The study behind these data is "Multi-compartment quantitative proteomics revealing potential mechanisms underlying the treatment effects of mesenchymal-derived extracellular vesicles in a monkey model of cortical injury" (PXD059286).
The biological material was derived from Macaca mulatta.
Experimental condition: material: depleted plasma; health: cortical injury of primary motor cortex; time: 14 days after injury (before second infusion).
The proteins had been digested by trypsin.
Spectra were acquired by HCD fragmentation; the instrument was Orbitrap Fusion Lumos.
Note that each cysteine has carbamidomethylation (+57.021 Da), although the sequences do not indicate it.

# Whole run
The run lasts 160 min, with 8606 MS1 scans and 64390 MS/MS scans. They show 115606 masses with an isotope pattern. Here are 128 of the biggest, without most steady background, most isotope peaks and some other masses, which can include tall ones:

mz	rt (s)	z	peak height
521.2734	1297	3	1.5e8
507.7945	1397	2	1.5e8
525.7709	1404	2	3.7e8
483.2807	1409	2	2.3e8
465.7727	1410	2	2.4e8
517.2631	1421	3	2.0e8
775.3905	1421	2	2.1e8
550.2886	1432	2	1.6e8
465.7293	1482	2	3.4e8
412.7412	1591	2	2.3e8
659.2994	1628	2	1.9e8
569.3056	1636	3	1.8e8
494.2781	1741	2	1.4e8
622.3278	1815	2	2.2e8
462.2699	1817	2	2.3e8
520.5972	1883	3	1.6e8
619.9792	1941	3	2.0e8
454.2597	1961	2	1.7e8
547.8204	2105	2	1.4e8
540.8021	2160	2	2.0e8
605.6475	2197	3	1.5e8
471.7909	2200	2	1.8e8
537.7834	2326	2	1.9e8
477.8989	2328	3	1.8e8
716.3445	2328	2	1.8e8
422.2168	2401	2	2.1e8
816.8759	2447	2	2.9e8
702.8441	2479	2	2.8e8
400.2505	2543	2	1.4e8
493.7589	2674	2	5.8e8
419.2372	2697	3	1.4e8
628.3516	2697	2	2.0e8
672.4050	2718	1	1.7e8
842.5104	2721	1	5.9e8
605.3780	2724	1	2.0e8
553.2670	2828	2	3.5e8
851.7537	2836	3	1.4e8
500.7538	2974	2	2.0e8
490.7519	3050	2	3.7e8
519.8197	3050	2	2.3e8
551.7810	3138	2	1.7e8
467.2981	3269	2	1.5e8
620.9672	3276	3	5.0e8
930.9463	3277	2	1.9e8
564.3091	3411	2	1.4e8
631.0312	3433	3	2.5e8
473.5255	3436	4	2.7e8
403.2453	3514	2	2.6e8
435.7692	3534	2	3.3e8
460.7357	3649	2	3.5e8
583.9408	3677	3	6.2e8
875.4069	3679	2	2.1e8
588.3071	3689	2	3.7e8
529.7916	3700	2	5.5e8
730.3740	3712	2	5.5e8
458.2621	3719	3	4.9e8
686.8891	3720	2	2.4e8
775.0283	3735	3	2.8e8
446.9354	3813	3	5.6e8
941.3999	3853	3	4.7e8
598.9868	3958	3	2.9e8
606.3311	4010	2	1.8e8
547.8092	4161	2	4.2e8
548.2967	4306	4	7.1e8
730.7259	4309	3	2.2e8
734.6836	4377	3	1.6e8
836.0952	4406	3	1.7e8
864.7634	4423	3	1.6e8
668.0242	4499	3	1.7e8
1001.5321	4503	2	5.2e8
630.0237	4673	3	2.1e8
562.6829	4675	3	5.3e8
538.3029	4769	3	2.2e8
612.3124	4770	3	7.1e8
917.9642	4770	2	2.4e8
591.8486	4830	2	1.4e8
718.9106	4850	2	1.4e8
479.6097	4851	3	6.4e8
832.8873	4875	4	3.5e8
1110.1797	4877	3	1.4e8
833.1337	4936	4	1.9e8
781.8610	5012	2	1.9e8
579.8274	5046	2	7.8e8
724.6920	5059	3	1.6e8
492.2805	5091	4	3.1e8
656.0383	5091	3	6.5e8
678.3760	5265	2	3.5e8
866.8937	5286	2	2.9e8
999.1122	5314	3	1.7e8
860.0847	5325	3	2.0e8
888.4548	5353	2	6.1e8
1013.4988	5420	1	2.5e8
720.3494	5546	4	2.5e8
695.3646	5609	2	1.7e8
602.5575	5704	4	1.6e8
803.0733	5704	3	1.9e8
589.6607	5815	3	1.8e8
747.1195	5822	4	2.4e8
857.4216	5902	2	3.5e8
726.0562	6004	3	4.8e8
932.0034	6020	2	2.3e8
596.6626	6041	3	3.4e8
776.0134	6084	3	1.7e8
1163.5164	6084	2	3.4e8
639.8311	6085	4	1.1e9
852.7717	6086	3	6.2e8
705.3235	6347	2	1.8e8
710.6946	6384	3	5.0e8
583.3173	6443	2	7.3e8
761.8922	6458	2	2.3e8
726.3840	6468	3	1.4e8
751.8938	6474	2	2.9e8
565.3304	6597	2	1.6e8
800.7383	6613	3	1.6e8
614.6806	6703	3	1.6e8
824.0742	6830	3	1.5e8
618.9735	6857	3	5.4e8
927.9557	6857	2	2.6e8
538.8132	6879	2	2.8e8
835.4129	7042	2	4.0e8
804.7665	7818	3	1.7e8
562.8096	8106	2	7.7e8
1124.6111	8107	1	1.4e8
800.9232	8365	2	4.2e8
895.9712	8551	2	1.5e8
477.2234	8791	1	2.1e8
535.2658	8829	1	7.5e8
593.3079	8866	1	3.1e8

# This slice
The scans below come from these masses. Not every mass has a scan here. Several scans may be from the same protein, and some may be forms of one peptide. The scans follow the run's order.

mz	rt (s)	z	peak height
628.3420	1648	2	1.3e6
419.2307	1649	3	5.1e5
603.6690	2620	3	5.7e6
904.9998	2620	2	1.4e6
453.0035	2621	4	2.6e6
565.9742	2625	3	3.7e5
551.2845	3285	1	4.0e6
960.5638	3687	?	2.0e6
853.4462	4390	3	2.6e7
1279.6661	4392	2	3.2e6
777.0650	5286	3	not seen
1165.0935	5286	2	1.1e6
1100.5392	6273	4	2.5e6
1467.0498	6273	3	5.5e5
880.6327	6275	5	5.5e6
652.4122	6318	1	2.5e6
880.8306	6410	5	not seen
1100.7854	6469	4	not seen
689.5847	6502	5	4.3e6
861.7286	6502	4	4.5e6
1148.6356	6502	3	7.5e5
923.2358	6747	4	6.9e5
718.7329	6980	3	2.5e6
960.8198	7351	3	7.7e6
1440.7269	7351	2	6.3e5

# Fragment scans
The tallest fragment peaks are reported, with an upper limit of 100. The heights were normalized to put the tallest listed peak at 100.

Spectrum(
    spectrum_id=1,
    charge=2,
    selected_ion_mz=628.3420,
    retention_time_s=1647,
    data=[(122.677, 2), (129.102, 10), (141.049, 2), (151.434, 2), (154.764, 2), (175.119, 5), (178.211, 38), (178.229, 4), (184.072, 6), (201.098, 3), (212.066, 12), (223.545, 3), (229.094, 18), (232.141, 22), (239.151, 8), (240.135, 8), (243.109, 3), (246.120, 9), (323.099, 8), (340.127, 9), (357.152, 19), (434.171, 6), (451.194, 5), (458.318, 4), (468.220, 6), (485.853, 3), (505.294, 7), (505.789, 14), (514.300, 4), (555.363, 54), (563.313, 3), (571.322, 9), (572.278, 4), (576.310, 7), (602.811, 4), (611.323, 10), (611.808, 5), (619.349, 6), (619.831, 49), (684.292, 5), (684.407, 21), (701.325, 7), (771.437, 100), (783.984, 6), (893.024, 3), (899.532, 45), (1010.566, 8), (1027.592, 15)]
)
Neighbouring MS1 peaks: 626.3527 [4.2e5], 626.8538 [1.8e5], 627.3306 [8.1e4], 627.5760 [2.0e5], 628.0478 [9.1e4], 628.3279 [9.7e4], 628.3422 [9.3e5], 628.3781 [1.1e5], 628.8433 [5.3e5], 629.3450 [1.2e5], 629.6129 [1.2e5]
Possible peptides:
#1 NNQKSEPLIGR - 0.99
Protein: Fibronectin (FN1, G7N8U7)
Ions assigned: y7 (771.437), y5 (555.363), p-NH3^2 (619.831), y8 (899.532), y2 (232.141), y6 (684.407), b3 (357.152), b2 (229.094), y9 (1027.592), y9-NH3^2 (505.789), b2-NH3 (212.066), b3-NH3 (340.127), y10^2 (571.322), y9-NH3 (1010.566), y9-H2O^2 (505.294), b6 (701.325), b4-NH3 (468.220), b6-NH3 (684.292), y1 (175.119), b5 (572.278), y9^2 (514.300), internal NQ (243.109), a2 (201.098)

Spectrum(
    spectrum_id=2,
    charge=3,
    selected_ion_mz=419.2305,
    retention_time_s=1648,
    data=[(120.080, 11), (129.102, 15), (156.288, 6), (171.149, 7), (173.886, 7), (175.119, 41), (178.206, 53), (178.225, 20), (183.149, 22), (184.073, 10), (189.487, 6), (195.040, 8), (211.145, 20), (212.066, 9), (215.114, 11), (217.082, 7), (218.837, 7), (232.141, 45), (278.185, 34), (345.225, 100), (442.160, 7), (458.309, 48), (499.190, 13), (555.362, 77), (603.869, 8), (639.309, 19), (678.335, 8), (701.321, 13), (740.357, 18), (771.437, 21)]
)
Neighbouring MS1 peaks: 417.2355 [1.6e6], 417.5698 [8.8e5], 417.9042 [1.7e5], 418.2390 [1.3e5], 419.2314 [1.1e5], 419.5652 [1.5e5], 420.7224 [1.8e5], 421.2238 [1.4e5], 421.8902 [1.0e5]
Same neutral mass as scan 1, in a different charge state and at about the same time. Shared peaks include that scan's b6, y1, y2, y5 and y7.
Possible peptides:
#1 NNQKSEPLIGR - 0.99
Protein: Fibronectin (FN1, G7N8U7)
Ions assigned: y3 (345.225), y5 (555.362), y4 (458.309), y2 (232.141), y1 (175.119), y5^2 (278.185), internal PL-CO (183.149), y7 (771.437), internal PL (211.145), b6 (701.321), y2-NH3 (215.114), b2-NH3 (212.066), internal SE (217.082)

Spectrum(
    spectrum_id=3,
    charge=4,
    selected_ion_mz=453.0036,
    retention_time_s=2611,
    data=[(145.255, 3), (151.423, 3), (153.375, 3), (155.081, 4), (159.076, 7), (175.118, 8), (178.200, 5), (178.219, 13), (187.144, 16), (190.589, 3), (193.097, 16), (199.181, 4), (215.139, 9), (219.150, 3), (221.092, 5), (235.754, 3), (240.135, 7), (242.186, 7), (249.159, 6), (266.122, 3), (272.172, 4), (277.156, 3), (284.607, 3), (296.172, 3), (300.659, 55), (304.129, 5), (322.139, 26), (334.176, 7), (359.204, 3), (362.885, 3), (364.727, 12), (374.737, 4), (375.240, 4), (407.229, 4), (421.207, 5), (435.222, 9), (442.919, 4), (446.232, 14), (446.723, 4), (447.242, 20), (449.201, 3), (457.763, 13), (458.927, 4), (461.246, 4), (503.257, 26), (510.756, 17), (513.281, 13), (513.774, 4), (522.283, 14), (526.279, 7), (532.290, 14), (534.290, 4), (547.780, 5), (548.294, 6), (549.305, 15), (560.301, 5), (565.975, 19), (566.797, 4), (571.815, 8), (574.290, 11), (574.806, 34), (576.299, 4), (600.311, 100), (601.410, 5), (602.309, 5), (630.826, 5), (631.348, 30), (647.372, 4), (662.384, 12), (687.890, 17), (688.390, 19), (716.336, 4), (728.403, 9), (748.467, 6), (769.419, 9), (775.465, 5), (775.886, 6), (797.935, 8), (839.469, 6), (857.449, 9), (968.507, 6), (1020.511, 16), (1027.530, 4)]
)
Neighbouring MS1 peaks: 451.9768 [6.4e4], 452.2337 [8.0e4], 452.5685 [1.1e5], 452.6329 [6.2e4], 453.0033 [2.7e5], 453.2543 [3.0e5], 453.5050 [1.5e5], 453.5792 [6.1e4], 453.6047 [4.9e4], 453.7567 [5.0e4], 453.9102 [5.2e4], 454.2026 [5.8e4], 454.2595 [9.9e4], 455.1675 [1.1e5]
Possible peptides:
#1 ITGYIIKYEKPGSSPR - 0.99
Protein: Fibronectin (FN1, G7N8U7)
Ions assigned: y6 (600.311), y6^2 (300.659), y10^2 (574.806), y11^2 (631.348), y5 (503.257), internal TGY (322.139), y12^2+i (688.390), y15^3 (565.975), y9^2 (510.756), y12^2 (687.890), a2 (187.144), y9 (1020.511), internal GY-CO (193.097), internal KYEK (549.305), y14^3 (532.290), y4 (446.232), b14^3 (513.281), y8 (857.449), b4 (435.222), b14^2 (769.419), y7 (728.403), b2 (215.139), y1 (175.118), y14^2 (797.935), internal TG (159.076), internal GYI (334.176), internal IK (242.186), internal YI-CO (249.159), internal TGY-H2O (304.129), internal KYE (421.207), internal GY (221.092), y2 (272.172), a4 (407.229), internal PG (155.081), internal IKYE (534.290), y12^3 (458.927), y3 (359.204), internal YI (277.156)

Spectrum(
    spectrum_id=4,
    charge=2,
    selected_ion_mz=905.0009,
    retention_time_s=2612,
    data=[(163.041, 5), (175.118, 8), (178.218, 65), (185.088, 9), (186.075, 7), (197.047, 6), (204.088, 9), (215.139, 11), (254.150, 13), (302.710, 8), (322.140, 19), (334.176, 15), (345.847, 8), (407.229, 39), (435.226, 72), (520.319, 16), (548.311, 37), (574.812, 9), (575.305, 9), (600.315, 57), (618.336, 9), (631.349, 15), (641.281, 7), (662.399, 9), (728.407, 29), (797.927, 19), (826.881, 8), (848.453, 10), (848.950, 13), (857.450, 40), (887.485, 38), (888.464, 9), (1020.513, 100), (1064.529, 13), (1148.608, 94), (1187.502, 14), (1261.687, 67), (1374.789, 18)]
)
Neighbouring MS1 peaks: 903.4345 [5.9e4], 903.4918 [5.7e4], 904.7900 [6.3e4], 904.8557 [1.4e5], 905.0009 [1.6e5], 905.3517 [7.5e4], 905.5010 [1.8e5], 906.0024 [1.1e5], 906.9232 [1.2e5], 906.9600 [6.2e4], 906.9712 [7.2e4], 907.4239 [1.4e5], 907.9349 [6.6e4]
Same neutral mass as scan 3, at another charge and at about the same time. The peaks in common include that scan's y1, y6, y7, y8, y9, y10^2, y11^2 and y14^2.
Possible peptides:
#1 ITGYIIKYEKPGSSPR - 0.99
Protein: Fibronectin (FN1, G7N8U7)
Ions assigned: y9 (1020.513), y10 (1148.608), b4 (435.226), y11 (1261.687), y6 (600.315), y8 (857.450), a4 (407.229), b5 (548.311), y7 (728.407), y14^2 (797.927), internal TGY (322.140), y12 (1374.789), y11^2 (631.349), internal GYI (334.176), b3-H2O (254.150), y15^2+i (848.950), b2 (215.139), y15^2 (848.453), y10^2 (574.812), y1 (175.118)

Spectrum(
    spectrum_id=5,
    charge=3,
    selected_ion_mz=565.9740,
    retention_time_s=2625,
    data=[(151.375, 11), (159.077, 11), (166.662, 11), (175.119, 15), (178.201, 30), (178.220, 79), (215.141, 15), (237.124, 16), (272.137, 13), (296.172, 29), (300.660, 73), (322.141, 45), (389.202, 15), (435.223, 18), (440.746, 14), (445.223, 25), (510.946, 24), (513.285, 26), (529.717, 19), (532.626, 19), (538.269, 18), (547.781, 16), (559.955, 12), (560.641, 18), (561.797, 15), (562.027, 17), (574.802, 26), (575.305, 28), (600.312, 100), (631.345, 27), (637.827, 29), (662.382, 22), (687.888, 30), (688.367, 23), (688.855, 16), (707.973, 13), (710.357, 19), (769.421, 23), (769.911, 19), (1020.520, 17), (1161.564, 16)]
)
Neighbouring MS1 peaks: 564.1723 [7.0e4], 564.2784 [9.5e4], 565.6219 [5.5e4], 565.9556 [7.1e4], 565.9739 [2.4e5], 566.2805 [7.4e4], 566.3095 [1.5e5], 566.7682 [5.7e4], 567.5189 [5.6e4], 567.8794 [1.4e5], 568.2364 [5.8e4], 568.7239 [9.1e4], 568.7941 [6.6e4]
Compared with scan 3, this peptide measures about 113.09 Da lighter. Recurring here: that scan's y1, y6, y6^2, y9, y10^2, y11^2 and y12^2. Shifted by that mass: scan 3's b4 to 322.141 (b3 here).
Possible peptides:
#1 TGYIIKYEKPGSSPR - 0.99
Protein: Fibronectin (FN1, G7N8U7)
Ions assigned: y6 (600.312), y6^2 (300.660), b3 (322.141), y12^2 (687.888), y10^2+i (575.305), y11^2 (631.345), y10^2 (574.802), y13^3 (513.285), y13^2 (769.421), b4 (435.223), y9 (1020.520), y1 (175.119), b2 (159.077)

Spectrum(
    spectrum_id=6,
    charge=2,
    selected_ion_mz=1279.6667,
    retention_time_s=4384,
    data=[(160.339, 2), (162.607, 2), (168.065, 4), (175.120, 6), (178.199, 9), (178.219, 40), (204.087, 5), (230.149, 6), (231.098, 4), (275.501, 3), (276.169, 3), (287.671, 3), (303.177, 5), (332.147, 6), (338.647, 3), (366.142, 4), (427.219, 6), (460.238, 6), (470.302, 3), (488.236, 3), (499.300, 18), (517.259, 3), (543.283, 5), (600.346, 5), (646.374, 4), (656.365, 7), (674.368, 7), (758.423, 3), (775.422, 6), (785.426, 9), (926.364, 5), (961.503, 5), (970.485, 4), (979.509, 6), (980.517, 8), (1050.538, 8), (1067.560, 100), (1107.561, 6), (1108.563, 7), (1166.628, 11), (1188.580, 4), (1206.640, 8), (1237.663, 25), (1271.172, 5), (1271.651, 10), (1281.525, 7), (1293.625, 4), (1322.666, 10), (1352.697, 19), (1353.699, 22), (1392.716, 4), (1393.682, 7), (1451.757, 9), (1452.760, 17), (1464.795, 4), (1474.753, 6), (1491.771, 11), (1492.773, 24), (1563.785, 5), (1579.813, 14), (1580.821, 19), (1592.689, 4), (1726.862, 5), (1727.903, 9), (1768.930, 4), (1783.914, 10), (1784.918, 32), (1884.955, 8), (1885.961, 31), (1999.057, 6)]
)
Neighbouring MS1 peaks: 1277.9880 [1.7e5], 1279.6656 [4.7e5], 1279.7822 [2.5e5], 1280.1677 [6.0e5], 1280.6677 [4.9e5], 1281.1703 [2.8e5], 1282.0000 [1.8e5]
Possible peptides:
#1 TKTETITGFQVDAVPANGQTPVQR - 0.99
Protein: Fibronectin (FN1, G7N8U7)
Ions assigned: y10 (1067.560), y12 (1237.663), y13+i (1353.699), y13 (1352.697), y15+i (1580.821), y4 (499.300), y15 (1579.813), b14 (1491.771), y11 (1166.628), y17 (1783.914), y7 (785.426), y14 (1451.757), b11 (1206.640), y10-NH3 (1050.538), y18 (1884.955), b9+i (980.517), b6-H2O (656.365), b6 (674.368), b10+i (1108.563), b14-NH3 (1474.753), b4 (460.238), b7 (775.422), b9 (979.509), b10 (1107.561), y1 (175.120), b2 (230.149), internal TET (332.147), y2 (303.177), y16 (1726.862), y5 (600.346), b9-H2O (961.503), b5-H2O (543.283), p-NH3^2 (1271.172), a6 (646.374), b13 (1392.716), internal TE (231.098)

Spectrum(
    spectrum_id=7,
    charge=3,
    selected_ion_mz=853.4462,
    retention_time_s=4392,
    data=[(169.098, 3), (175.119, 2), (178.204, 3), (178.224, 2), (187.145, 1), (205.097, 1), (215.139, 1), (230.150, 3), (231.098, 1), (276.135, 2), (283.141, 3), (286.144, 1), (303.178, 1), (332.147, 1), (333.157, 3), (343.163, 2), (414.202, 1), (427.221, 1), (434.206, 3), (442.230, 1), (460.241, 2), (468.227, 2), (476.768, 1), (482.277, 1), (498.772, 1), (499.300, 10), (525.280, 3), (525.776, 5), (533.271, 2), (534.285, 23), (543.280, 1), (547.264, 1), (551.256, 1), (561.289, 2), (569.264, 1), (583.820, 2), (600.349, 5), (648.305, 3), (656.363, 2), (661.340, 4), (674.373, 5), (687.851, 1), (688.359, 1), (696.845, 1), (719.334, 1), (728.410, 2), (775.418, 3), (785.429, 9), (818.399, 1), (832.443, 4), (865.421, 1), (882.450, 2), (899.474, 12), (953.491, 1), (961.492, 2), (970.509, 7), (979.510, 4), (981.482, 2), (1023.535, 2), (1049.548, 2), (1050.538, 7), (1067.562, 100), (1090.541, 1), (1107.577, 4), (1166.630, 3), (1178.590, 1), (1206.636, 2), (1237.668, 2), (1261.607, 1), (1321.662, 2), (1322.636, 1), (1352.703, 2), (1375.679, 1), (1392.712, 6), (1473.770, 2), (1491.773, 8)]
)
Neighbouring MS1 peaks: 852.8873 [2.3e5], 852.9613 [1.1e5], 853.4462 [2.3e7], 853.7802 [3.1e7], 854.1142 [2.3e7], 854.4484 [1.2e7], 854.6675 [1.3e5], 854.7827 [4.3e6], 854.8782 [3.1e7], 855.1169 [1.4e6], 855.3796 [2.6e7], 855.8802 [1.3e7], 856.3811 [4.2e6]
Same neutral mass as scan 6, in a different charge state and at about the same time. Shared peaks include scan 6's y2, y4, y5, y7, y10, y11, y12 and y13.
Possible peptides:
#1 TKTETITGFQVDAVPANGQTPVQR - 0.99
Protein: Fibronectin (FN1, G7N8U7)
Ions assigned: y10 (1067.562), y10^2 (534.285), y8 (899.474), y4 (499.300), y7 (785.429), b14 (1491.773), y10-NH3 (1050.538), y9 (970.509), b13 (1392.712), y5 (600.349), y10-NH3^2 (525.776), b6 (674.373), b9 (979.510), b10 (1107.577), b12^2 (661.340), b8 (832.443), internal PA (169.098), b2 (230.150), b7 (775.418), y11 (1166.630), y10-H2O^2 (525.280), internal PAN (283.141), internal GFQ (333.157), internal TGFQ (434.206), y6 (728.410), internal QVD (343.163), y13 (1352.703), y10-H2O (1049.548), b5 (561.289), b6-H2O (656.363), b12 (1321.662), y1 (175.119), y8-NH3 (882.450), b14-H2O (1473.770), b4 (460.241), b11 (1206.636), y11^2 (583.820), y12 (1237.668), internal FQ (276.135), y9-NH3 (953.491), y4-NH3 (482.277), b13-H2O^2+i (688.359), internal TE (231.098), internal GF (205.097), b13-H2O^2 (687.851), b4-H2O (442.230), internal QVDA (414.202), y2 (303.178), internal TI-CO (187.145), internal TET (332.147), internal TI (215.139), b5-H2O (543.280), b10-NH3 (1090.541), b13-NH3 (1375.679)

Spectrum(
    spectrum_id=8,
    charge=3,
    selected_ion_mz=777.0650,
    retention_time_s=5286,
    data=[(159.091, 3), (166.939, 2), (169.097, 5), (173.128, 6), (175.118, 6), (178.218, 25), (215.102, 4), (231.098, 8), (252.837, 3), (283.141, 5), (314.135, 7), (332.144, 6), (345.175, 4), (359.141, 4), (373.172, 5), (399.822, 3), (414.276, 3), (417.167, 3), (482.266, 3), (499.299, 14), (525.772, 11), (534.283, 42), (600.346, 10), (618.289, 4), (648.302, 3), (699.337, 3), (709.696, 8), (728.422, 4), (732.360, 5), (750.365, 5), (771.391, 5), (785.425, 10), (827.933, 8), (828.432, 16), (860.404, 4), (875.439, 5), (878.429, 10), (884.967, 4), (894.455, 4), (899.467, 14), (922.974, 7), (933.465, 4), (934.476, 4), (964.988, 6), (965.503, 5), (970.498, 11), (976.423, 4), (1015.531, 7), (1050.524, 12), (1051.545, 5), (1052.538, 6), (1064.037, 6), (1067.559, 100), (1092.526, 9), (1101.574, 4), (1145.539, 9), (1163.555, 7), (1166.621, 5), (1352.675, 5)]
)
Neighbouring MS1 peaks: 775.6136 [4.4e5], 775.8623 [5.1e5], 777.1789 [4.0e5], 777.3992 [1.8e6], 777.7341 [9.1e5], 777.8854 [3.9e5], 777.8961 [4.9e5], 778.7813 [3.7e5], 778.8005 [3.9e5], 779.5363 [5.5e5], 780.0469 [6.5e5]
Relative to scan 7, this peptide measures about 229.14 Da lighter. Recurring here: scan 7's y5, y7, y8, y9, y10, y10^2, y11 and y13. Shifted by that mass: that scan's b4 to 231.098 (b2 here), b5 to 332.144 (b3 here), b9 to 750.365 (b7 here), b10 to 878.429 (b8 here), b12 to 1092.526 (b10 here).
Possible peptides:
#1 TETITGFQVDAVPANGQTPVQR - 0.99
Protein: Fibronectin (FN1, G7N8U7)
Ions assigned: y10 (1067.559), y10^2 (534.283), y8 (899.467), y4 (499.299), y10-NH3 (1050.524), y9 (970.498), y10-NH3^2 (525.772), b8 (878.429), y5 (600.346), y7 (785.425), b10 (1092.526), b11-H2O (1145.539), b2 (231.098), b11 (1163.555), b3-H2O (314.135), b3 (332.144), y1 (175.118), internal PA (169.097), internal PAN (283.141), p-NH3^3 (771.391), b7 (750.365), y13 (1352.675), b7-H2O (732.360), y11 (1166.621), b8-H2O (860.404), y18-NH3^2 (934.476), internal VD (215.102), y4-NH3 (482.266)

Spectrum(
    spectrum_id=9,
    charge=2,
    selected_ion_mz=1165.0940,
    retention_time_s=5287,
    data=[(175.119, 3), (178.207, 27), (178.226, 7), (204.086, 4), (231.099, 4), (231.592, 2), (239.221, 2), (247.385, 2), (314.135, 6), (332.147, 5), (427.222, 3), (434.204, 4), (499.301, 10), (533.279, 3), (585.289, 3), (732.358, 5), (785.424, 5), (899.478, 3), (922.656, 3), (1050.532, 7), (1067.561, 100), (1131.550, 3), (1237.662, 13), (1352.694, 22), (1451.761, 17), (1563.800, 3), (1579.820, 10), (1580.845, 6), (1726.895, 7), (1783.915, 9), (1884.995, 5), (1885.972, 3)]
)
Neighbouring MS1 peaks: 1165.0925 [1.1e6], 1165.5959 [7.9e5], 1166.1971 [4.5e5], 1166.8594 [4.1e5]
Same neutral mass as scan 8, in a different charge state and at about the same time. Recurring here: scan 8's b2, b3, y1, y4, y7, y8, y10 and y13.
Possible peptides:
#1 TETITGFQVDAVPANGQTPVQR - 0.99
Protein: Fibronectin (FN1, G7N8U7)
Ions assigned: y10 (1067.561), y13 (1352.694), y14 (1451.761), y12 (1237.662), y15 (1579.820), y4 (499.301), y17 (1783.915), y10-NH3 (1050.532), y16 (1726.895), b3-H2O (314.135), b7-H2O (732.358), y7 (785.424), b3 (332.147), b2 (231.099), internal TGFQ (434.204), b6-H2O (585.289), b4-H2O (427.222), y1 (175.119), y8 (899.478)

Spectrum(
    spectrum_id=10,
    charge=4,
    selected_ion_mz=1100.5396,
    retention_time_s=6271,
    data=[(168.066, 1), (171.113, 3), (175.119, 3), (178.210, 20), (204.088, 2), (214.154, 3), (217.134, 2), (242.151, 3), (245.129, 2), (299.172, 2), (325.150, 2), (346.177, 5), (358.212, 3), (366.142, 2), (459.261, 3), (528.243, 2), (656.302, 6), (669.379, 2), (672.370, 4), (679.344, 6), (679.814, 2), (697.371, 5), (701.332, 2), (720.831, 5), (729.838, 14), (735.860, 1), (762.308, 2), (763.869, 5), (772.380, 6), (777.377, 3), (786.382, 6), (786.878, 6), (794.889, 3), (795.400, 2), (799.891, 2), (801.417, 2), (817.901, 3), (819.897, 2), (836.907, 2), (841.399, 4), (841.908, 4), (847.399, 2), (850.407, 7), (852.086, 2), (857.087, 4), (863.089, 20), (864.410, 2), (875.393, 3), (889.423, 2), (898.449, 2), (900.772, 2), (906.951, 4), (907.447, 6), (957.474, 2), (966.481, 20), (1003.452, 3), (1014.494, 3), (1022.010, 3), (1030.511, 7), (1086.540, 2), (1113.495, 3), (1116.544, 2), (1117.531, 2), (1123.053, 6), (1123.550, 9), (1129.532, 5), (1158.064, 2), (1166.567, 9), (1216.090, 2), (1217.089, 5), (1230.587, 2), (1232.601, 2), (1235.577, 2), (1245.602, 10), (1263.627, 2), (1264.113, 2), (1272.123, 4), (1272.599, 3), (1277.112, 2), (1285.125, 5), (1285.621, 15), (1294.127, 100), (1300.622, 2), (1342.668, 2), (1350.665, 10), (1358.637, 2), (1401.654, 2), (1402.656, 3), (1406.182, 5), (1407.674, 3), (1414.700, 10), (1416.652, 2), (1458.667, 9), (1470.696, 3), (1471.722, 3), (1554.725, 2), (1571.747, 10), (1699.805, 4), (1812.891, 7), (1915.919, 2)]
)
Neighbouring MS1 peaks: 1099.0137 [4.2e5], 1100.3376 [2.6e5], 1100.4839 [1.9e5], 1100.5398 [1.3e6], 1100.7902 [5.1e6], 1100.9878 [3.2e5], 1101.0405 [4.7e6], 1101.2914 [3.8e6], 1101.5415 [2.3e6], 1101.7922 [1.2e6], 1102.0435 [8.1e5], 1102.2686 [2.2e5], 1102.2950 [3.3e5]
Possible peptides:
#1 TPFITHPGYDTGNGIQLPGTSGQQPTVGQQMIFEEHGFRR - 0.99
Protein: Fibronectin (FN1, G7N8U7)
Ions assigned: y23^2 (1294.127), y16^2 (966.481), y23^3 (863.089), y23-NH3^2 (1285.621), b14^2 (729.838), y24^2 (1350.665), y25^2 (1414.700), b15 (1571.747), y22^2 (1245.602), b14 (1458.667), y19^2+i (1123.550), y20^2 (1166.567), b17 (1812.891), b16^2 (850.407), y17^2 (1030.511), b15^2+i (786.878), b15^2 (786.382), b17^2+i (907.447), y19^2 (1123.053), b10 (1129.532), y25-NH3^2 (1406.182), b3 (346.177), y23-H2O^2 (1285.125), b14-H2O^2 (720.831), b6 (697.371), y21^2 (1217.089), b16-H2O^2+i (841.908), b17^2 (906.951), b16-H2O^2 (841.399), b16 (1699.805), y5 (672.370), b4 (459.261), a2 (171.113), b15-H2O^2 (777.377), y1 (175.119), internal IQ (242.151), internal IQ-CO (214.154), y13^2 (817.901), b13+i (1402.656), internal PFI (358.212), b13^2 (701.332), b13 (1401.654), b15-NH3 (1554.725), y6 (801.417), y20-NH3^2 (1158.064), internal PGTSGQ (528.243), b11 (1230.587), internal PF (245.129), internal GIQ (299.172), y16-H2O^2 (957.474), internal PF-CO (217.134)

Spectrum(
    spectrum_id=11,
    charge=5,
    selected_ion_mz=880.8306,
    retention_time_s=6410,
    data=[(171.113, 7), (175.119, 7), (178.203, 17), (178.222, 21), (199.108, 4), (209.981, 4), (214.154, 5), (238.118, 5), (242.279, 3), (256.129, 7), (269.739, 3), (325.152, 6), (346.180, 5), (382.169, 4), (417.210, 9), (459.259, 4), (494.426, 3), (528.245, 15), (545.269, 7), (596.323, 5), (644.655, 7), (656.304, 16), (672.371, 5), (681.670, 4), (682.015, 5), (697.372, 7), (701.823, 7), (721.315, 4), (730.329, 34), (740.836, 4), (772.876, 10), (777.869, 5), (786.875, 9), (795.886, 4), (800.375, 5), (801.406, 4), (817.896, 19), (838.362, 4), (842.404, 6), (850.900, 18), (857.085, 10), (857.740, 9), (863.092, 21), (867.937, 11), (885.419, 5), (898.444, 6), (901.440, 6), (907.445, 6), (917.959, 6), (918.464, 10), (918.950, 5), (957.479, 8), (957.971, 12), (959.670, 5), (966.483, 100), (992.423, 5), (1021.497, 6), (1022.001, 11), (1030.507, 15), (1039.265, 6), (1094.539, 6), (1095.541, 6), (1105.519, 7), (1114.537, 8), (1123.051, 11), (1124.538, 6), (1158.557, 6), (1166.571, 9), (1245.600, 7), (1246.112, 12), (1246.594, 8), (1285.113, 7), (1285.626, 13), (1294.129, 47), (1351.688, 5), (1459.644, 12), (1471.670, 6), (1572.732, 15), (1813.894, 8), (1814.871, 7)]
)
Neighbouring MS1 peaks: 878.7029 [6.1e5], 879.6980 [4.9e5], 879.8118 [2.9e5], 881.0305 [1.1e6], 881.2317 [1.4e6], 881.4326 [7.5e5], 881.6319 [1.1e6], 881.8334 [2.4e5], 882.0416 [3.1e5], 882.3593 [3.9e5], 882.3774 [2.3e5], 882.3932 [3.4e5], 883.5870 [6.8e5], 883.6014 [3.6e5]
Relative to scan 10, this peptide measures about 0.99 Da heavier. Shared peaks include that scan's y13^2, y16^2, y17^2, y19^2, y20^2, y22^2, y23^2 and y23^3. Shifted by that mass, divided by the ion's charge: that scan's b13^2 to 701.823, b14 to 1459.644, b14^2 to 730.329, b15 to 1572.732, b15^2 to 786.875.
Possible peptides:
#1 TPFITHPGYDTGN(+0.98)GIQLPGTSGQQPTVGQQMIFEEHGFRR - 0.75
Protein: Fibronectin (FN1, G7N8U7), if the peptide is right
Ions assigned: y16^2 (966.483), y23^2 (1294.129), b14^2 (730.329), y23^3 (863.092), y13^2 (817.896), b16^2 (850.900), internal PGTSGQ (528.245), b15 (1572.732), y17^2 (1030.507), y23-NH3^2 (1285.626), b14 (1459.644), y22^2+i (1246.112), y16-NH3^2 (957.971), y19^2 (1123.051), y17-NH3^2 (1022.001), y15^2+i (918.464), y20^2 (1166.571), b15^2 (786.875), b17 (1813.894), y19-NH3^2 (1114.537), y16-H2O^2 (957.479), y1 (175.119), y16^3 (644.655), b13^2 (701.823), a2 (171.113), b6 (697.372), y23-H2O^2 (1285.113), y22^2 (1245.600), internal PGT (256.129), y17-H2O^2 (1021.497), b17^2 (907.445), b17-H2O^2 (898.444), y15^2 (917.959), y18^2 (1094.539), y5 (672.371), internal PGT-H2O (238.118), internal PFITH (596.323), b3 (346.180), b15-H2O^2 (777.869), y6 (801.406), b4 (459.259), b14-H2O^2 (721.315), b2 (199.108)

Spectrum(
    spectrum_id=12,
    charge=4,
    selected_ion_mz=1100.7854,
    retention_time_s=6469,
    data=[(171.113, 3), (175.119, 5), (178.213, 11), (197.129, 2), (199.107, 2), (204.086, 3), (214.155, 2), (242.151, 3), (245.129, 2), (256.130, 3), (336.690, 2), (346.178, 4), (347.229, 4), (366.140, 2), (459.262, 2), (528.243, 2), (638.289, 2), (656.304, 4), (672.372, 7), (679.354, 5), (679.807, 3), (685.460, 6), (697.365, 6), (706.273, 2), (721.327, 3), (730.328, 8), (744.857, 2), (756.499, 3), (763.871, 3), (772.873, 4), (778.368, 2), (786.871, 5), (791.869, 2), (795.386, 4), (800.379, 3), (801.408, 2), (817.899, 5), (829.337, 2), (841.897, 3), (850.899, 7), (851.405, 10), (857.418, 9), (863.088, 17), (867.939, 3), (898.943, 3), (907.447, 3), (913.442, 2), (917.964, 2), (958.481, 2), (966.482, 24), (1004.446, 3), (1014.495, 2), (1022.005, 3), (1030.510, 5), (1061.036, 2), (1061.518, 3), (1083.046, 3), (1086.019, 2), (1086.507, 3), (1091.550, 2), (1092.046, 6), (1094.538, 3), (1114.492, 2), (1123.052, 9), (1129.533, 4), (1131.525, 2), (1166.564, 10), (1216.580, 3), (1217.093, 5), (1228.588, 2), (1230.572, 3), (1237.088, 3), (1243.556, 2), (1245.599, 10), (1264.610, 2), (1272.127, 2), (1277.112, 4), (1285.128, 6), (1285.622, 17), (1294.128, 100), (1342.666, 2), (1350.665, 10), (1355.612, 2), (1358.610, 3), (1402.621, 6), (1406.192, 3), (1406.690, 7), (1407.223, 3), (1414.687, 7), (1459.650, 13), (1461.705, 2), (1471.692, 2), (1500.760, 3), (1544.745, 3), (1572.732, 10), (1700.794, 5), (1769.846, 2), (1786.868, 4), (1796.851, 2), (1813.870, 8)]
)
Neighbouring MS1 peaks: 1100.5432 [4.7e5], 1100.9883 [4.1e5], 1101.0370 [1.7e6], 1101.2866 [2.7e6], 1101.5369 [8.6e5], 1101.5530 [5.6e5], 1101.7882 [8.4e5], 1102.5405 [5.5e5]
Relative to scan 10, the neutral mass is about 0.98 Da heavier. Recurring here: scan 10's y19^2, y20^2, y21^2, y22^2, y23^2, y23^3, y24^2 and y25^2. Shifted by that mass, divided by the ion's charge: that scan's b13 to 1402.621, b14 to 1459.650, b14^2 to 730.328, b15 to 1572.732, b15^2 to 786.871.
Possible peptides:
#1 TPFITHPGYDTGN(+0.98)GIQLPGTSGQQPTVGQQMIFEEHGFRR - 0.95
Protein: Fibronectin (FN1, G7N8U7)
Ions assigned: y23^2 (1294.128), y16^2 (966.482), y23-NH3^2 (1285.622), y23^3 (863.088), b14 (1459.650), y24^2 (1350.665), y22^2 (1245.599), b16^2+i (851.405), y20^2 (1166.564), b15 (1572.732), y19^2 (1123.052), b17 (1813.870), b14^2 (730.328), y25-NH3^2+i (1406.690), b16^2 (850.899), y5 (672.372), y25^2 (1414.687), y23-H2O^2 (1285.128), b13 (1402.621), b6 (697.365), y17^2 (1030.510), b6-H2O (679.354), y21^2 (1217.093), b15^2 (786.871), b16 (1700.794), y1 (175.119), y13^2 (817.899), b10 (1129.533), b3 (346.178), b16-H2O^2 (841.897), a2 (171.113), internal IQ (242.151), b14-H2O^2 (721.327), y22-NH3^2 (1237.088), y17-NH3^2 (1022.005), y18^2 (1094.538), y25-NH3^2 (1406.192), b17^2 (907.447), b11 (1230.572), a15 (1544.745), internal PGT (256.130), internal PGTSGQ (528.243), internal PF (245.129), b15-NH3^2 (778.368), y15^2 (917.964), y6 (801.408), internal IQ-CO (214.155), b9 (1014.495), b2 (199.107), y5^2 (336.690), y18-NH3^2 (1086.019), b4 (459.262), b17-NH3 (1796.851)

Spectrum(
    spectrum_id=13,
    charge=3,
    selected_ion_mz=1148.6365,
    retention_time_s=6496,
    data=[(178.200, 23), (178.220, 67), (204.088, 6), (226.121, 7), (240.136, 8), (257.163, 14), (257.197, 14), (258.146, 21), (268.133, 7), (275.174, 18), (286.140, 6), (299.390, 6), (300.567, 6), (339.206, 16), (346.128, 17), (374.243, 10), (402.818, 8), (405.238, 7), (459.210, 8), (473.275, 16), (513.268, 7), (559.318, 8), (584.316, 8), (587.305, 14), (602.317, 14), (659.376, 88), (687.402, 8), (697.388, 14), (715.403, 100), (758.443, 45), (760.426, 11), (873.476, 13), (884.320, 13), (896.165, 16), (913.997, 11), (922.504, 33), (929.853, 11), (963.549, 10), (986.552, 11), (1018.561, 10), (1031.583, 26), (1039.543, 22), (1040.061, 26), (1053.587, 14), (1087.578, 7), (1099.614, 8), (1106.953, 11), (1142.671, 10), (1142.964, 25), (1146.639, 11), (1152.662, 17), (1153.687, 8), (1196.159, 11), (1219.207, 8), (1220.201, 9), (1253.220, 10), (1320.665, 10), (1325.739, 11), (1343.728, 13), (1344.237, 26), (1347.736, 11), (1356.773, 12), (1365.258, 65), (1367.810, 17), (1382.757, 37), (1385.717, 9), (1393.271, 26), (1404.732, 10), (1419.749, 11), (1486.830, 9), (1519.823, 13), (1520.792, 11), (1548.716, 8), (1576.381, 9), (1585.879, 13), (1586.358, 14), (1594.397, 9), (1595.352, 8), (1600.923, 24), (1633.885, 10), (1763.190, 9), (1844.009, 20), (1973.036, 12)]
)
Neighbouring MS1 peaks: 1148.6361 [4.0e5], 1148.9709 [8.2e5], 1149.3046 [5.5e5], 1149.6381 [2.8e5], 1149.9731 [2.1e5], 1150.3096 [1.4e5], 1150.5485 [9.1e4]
Possible peptides:
#1 KKTDELPQLVTLPHPNLHGPEILDVPSTVQK - 0.99
Protein: Fibronectin (FN1, G7N8U7)
Ions assigned: b6 (715.403), y6 (659.376), y25^2 (1365.258), y7 (758.443), y13 (1382.757), y17^2 (922.504), b25^2 (1393.271), b24^2+i (1344.237), b18^2 (1031.583), p-NH3^3 (1142.964), b14 (1600.923), y19^2 (1039.543), y2-NH3 (258.146), y17 (1844.009), y2 (275.174), b10 (1152.662), internal TDE (346.128), internal LPQ (339.206), b4 (473.275), b5 (602.317), b2 (257.197), b6-H2O (697.388), b9 (1053.587), y2-H2O (257.163), y8 (873.476), b24^2 (1343.728), y14 (1519.823), y22^2 (1196.159), y21^2 (1146.639), y12 (1325.739), y17-NH3^2 (913.997), y9 (986.552), y3 (374.243), b29-H2O^2 (1576.381), a6 (687.402), internal TDEL (459.210), b20-H2O^2 (1099.614), internal PST-H2O (268.133), internal PSTVQ (513.268), internal PQ (226.121), y20-NH3^2 (1087.578), internal PST (286.140)

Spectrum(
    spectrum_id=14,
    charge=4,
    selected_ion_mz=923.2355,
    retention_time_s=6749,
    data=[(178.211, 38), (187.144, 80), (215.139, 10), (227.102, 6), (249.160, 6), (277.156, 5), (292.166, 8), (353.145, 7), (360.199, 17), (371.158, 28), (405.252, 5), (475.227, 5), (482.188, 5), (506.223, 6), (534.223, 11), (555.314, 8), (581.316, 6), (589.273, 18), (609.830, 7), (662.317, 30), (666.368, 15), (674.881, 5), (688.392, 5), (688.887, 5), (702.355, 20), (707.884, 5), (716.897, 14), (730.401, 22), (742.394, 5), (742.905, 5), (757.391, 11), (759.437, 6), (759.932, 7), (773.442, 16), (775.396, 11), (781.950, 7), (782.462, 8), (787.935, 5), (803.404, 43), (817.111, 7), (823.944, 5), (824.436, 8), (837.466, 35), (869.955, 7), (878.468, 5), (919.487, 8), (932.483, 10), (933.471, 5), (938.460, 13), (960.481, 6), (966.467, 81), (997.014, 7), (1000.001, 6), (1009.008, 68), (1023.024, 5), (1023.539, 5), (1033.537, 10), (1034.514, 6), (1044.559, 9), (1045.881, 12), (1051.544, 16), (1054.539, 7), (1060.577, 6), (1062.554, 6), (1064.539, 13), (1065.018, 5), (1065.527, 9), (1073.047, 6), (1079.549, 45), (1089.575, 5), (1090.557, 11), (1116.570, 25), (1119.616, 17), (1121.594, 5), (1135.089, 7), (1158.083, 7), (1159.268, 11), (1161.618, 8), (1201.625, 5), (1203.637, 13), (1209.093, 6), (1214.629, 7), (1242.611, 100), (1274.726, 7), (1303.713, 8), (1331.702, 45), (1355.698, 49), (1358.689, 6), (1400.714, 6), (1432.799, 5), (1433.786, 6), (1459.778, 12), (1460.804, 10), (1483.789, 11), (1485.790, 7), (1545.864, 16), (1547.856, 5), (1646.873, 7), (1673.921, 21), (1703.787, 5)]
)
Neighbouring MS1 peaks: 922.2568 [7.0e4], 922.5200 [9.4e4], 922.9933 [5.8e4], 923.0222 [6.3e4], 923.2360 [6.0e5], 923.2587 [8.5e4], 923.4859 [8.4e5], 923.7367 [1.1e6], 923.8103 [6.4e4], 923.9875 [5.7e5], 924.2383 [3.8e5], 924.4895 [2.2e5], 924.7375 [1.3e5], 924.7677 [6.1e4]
Possible peptides:
#1 TIKPDVRSYTITGLQPGTDYKIYLYTLNDNAR - 0.99
Protein: Fibronectin (FN1, G7N8U7)
Ions assigned: y10 (1242.611), y8 (966.467), a2 (187.144), y17^2 (1009.008), y11 (1355.698), y9 (1079.549), y7 (803.404), b15^2 (837.466), internal PGTDYK (662.317), internal PGTD (371.158), y29^3 (1116.570), b15 (1673.921), y6 (702.355), y5 (589.273), y3 (360.199), b14^2 (773.442), b14 (1545.864), b13^2 (716.897), y18-NH3^2 (1064.539), y27^3 (1045.881), internal PGTDY (534.223), y30^3 (1159.268), y12 (1483.789), b2 (215.139), b5 (555.314), internal YK (292.166), b10 (1161.618), b11 (1274.726), b26-H2O^2 (1485.790), y13 (1646.873), y20^2 (1158.083), internal IY-CO (249.160), y18^2 (1073.047), b10^2 (581.316), y16^2 (960.481), b9 (1060.577), y17-H2O^2 (1000.001), internal YKI (405.252), b12^2+i (688.887), internal IY (277.156), y13^2 (823.944), y4 (475.227), y12^2 (742.394), b13 (1432.799), b13-H2O^2 (707.884), b12^2 (688.392)

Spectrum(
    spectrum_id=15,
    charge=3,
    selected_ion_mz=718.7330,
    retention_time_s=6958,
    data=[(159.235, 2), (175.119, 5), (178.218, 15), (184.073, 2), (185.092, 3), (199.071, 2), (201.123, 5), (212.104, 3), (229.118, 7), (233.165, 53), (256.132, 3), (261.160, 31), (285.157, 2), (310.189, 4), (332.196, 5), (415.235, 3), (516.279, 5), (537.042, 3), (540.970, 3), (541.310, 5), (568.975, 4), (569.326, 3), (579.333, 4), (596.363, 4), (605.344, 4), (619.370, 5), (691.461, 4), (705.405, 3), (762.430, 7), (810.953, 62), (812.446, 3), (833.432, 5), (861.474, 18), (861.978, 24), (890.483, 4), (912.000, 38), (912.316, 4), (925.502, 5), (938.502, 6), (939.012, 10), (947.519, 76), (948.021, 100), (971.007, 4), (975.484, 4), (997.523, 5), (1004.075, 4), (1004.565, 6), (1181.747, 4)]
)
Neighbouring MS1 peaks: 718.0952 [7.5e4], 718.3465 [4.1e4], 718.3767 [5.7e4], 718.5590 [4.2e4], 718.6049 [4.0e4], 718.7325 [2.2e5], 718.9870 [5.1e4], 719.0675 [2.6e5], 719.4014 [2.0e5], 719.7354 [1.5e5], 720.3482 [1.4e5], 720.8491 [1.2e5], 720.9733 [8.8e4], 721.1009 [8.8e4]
Possible peptides:
#1 FLATTPNSLLVSWQPPRAR - 0.99
Protein: Fibronectin (FN1, G7N8U7)
Ions assigned: y17^2+i (948.021), y17^2 (947.519), y14^2 (810.953), a2 (233.165), y16^2 (912.000), b2 (261.160), y15^2+i (861.978), y15^2 (861.474), y17-NH3^2 (939.012), y13^2 (762.430), internal SL (201.123), y1 (175.119), y8 (997.523), b3 (332.196), b5-H2O (516.279), y5-NH3 (579.333), y10^2 (605.344), y5 (596.363), b4-H2O (415.235), y12^2 (705.405), internal PN (212.104)

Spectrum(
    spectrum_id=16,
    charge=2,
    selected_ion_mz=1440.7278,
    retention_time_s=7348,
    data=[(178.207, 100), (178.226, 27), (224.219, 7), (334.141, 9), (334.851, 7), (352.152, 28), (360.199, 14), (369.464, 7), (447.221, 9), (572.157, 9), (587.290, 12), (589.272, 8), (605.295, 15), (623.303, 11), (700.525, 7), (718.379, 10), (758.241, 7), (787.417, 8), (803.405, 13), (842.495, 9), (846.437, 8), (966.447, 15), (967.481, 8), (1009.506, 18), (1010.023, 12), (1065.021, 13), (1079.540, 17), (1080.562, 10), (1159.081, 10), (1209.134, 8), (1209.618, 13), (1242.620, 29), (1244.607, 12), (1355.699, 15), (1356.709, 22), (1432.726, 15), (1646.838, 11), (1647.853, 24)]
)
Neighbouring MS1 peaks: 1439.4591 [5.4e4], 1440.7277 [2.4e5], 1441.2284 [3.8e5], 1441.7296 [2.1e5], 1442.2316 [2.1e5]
Relative to scan 14, the neutral mass is about 809.47 Da lighter. Recurring here: that scan's y3, y5, y7, y8, y9, y10, y11 and y13. Shifted by that mass: that scan's b10 to 352.152 (b3 here).
Possible peptides:
#1 SYTITGLQPGTDYKIYLYTLNDNAR - 0.90
Protein: Fibronectin (FN1, G7N8U7)
Ions assigned: y10 (1242.620), b3 (352.152), y11+i (1356.709), y9 (1079.540), y8 (966.447), b6-H2O (605.295), y11 (1355.699), y3 (360.199), y7 (803.405), y13 (1646.838), b6 (623.303), b7-H2O (718.379), b4-H2O (447.221), b3-H2O (334.141), b8-H2O (846.437), y5 (589.272)

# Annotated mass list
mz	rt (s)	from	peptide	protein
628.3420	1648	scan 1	NNQKSEPLIGR	FN1
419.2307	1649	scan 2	NNQKSEPLIGR	FN1
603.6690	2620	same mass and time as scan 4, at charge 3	ITGYIIKYEKPGSSPR	FN1
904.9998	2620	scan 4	ITGYIIKYEKPGSSPR	FN1
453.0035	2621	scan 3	ITGYIIKYEKPGSSPR	FN1
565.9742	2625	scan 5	TGYIIKYEKPGSSPR	FN1
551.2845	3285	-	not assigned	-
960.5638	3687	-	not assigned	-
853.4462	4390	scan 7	TKTETITGFQVDAVPANGQTPVQR	FN1
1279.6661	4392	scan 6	TKTETITGFQVDAVPANGQTPVQR	FN1
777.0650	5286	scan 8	TETITGFQVDAVPANGQTPVQR	FN1
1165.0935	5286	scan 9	TETITGFQVDAVPANGQTPVQR	FN1
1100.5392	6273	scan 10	TPFITHPGYDTGNGIQLPGTSGQQPTVGQQMIFEEHGFRR	FN1
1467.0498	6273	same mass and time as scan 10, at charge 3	TPFITHPGYDTGNGIQLPGTSGQQPTVGQQMIFEEHGFRR	FN1
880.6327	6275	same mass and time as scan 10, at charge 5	TPFITHPGYDTGNGIQLPGTSGQQPTVGQQMIFEEHGFRR	FN1
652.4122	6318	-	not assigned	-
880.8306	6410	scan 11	TPFITHPGYDTGN(+0.98)GIQLPGTSGQQPTVGQQMIFEEHGFRR (uncertain)	FN1, if the peptide is right
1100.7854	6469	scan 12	TPFITHPGYDTGN(+0.98)GIQLPGTSGQQPTVGQQMIFEEHGFRR	FN1
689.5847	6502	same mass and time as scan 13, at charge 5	KKTDELPQLVTLPHPNLHGPEILDVPSTVQK	FN1
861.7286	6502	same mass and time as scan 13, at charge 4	KKTDELPQLVTLPHPNLHGPEILDVPSTVQK	FN1
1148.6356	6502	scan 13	KKTDELPQLVTLPHPNLHGPEILDVPSTVQK	FN1
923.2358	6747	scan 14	TIKPDVRSYTITGLQPGTDYKIYLYTLNDNAR	FN1
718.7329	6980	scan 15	FLATTPNSLLVSWQPPRAR	FN1
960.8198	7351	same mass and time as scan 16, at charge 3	SYTITGLQPGTDYKIYLYTLNDNAR	FN1
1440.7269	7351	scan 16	SYTITGLQPGTDYKIYLYTLNDNAR	FN1

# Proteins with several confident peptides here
- Scans 1, 2, 3, 4, 5, 6, 7, 8, 9, 10, 12, 13, 14, 15 and 16: 10 peptides of Fibronectin (FN1, G7N8U7). These scans cover residues 1927-1982, 2002-2036 and 2069-2150 of its 2477 residues. Scan 11 may belong here too.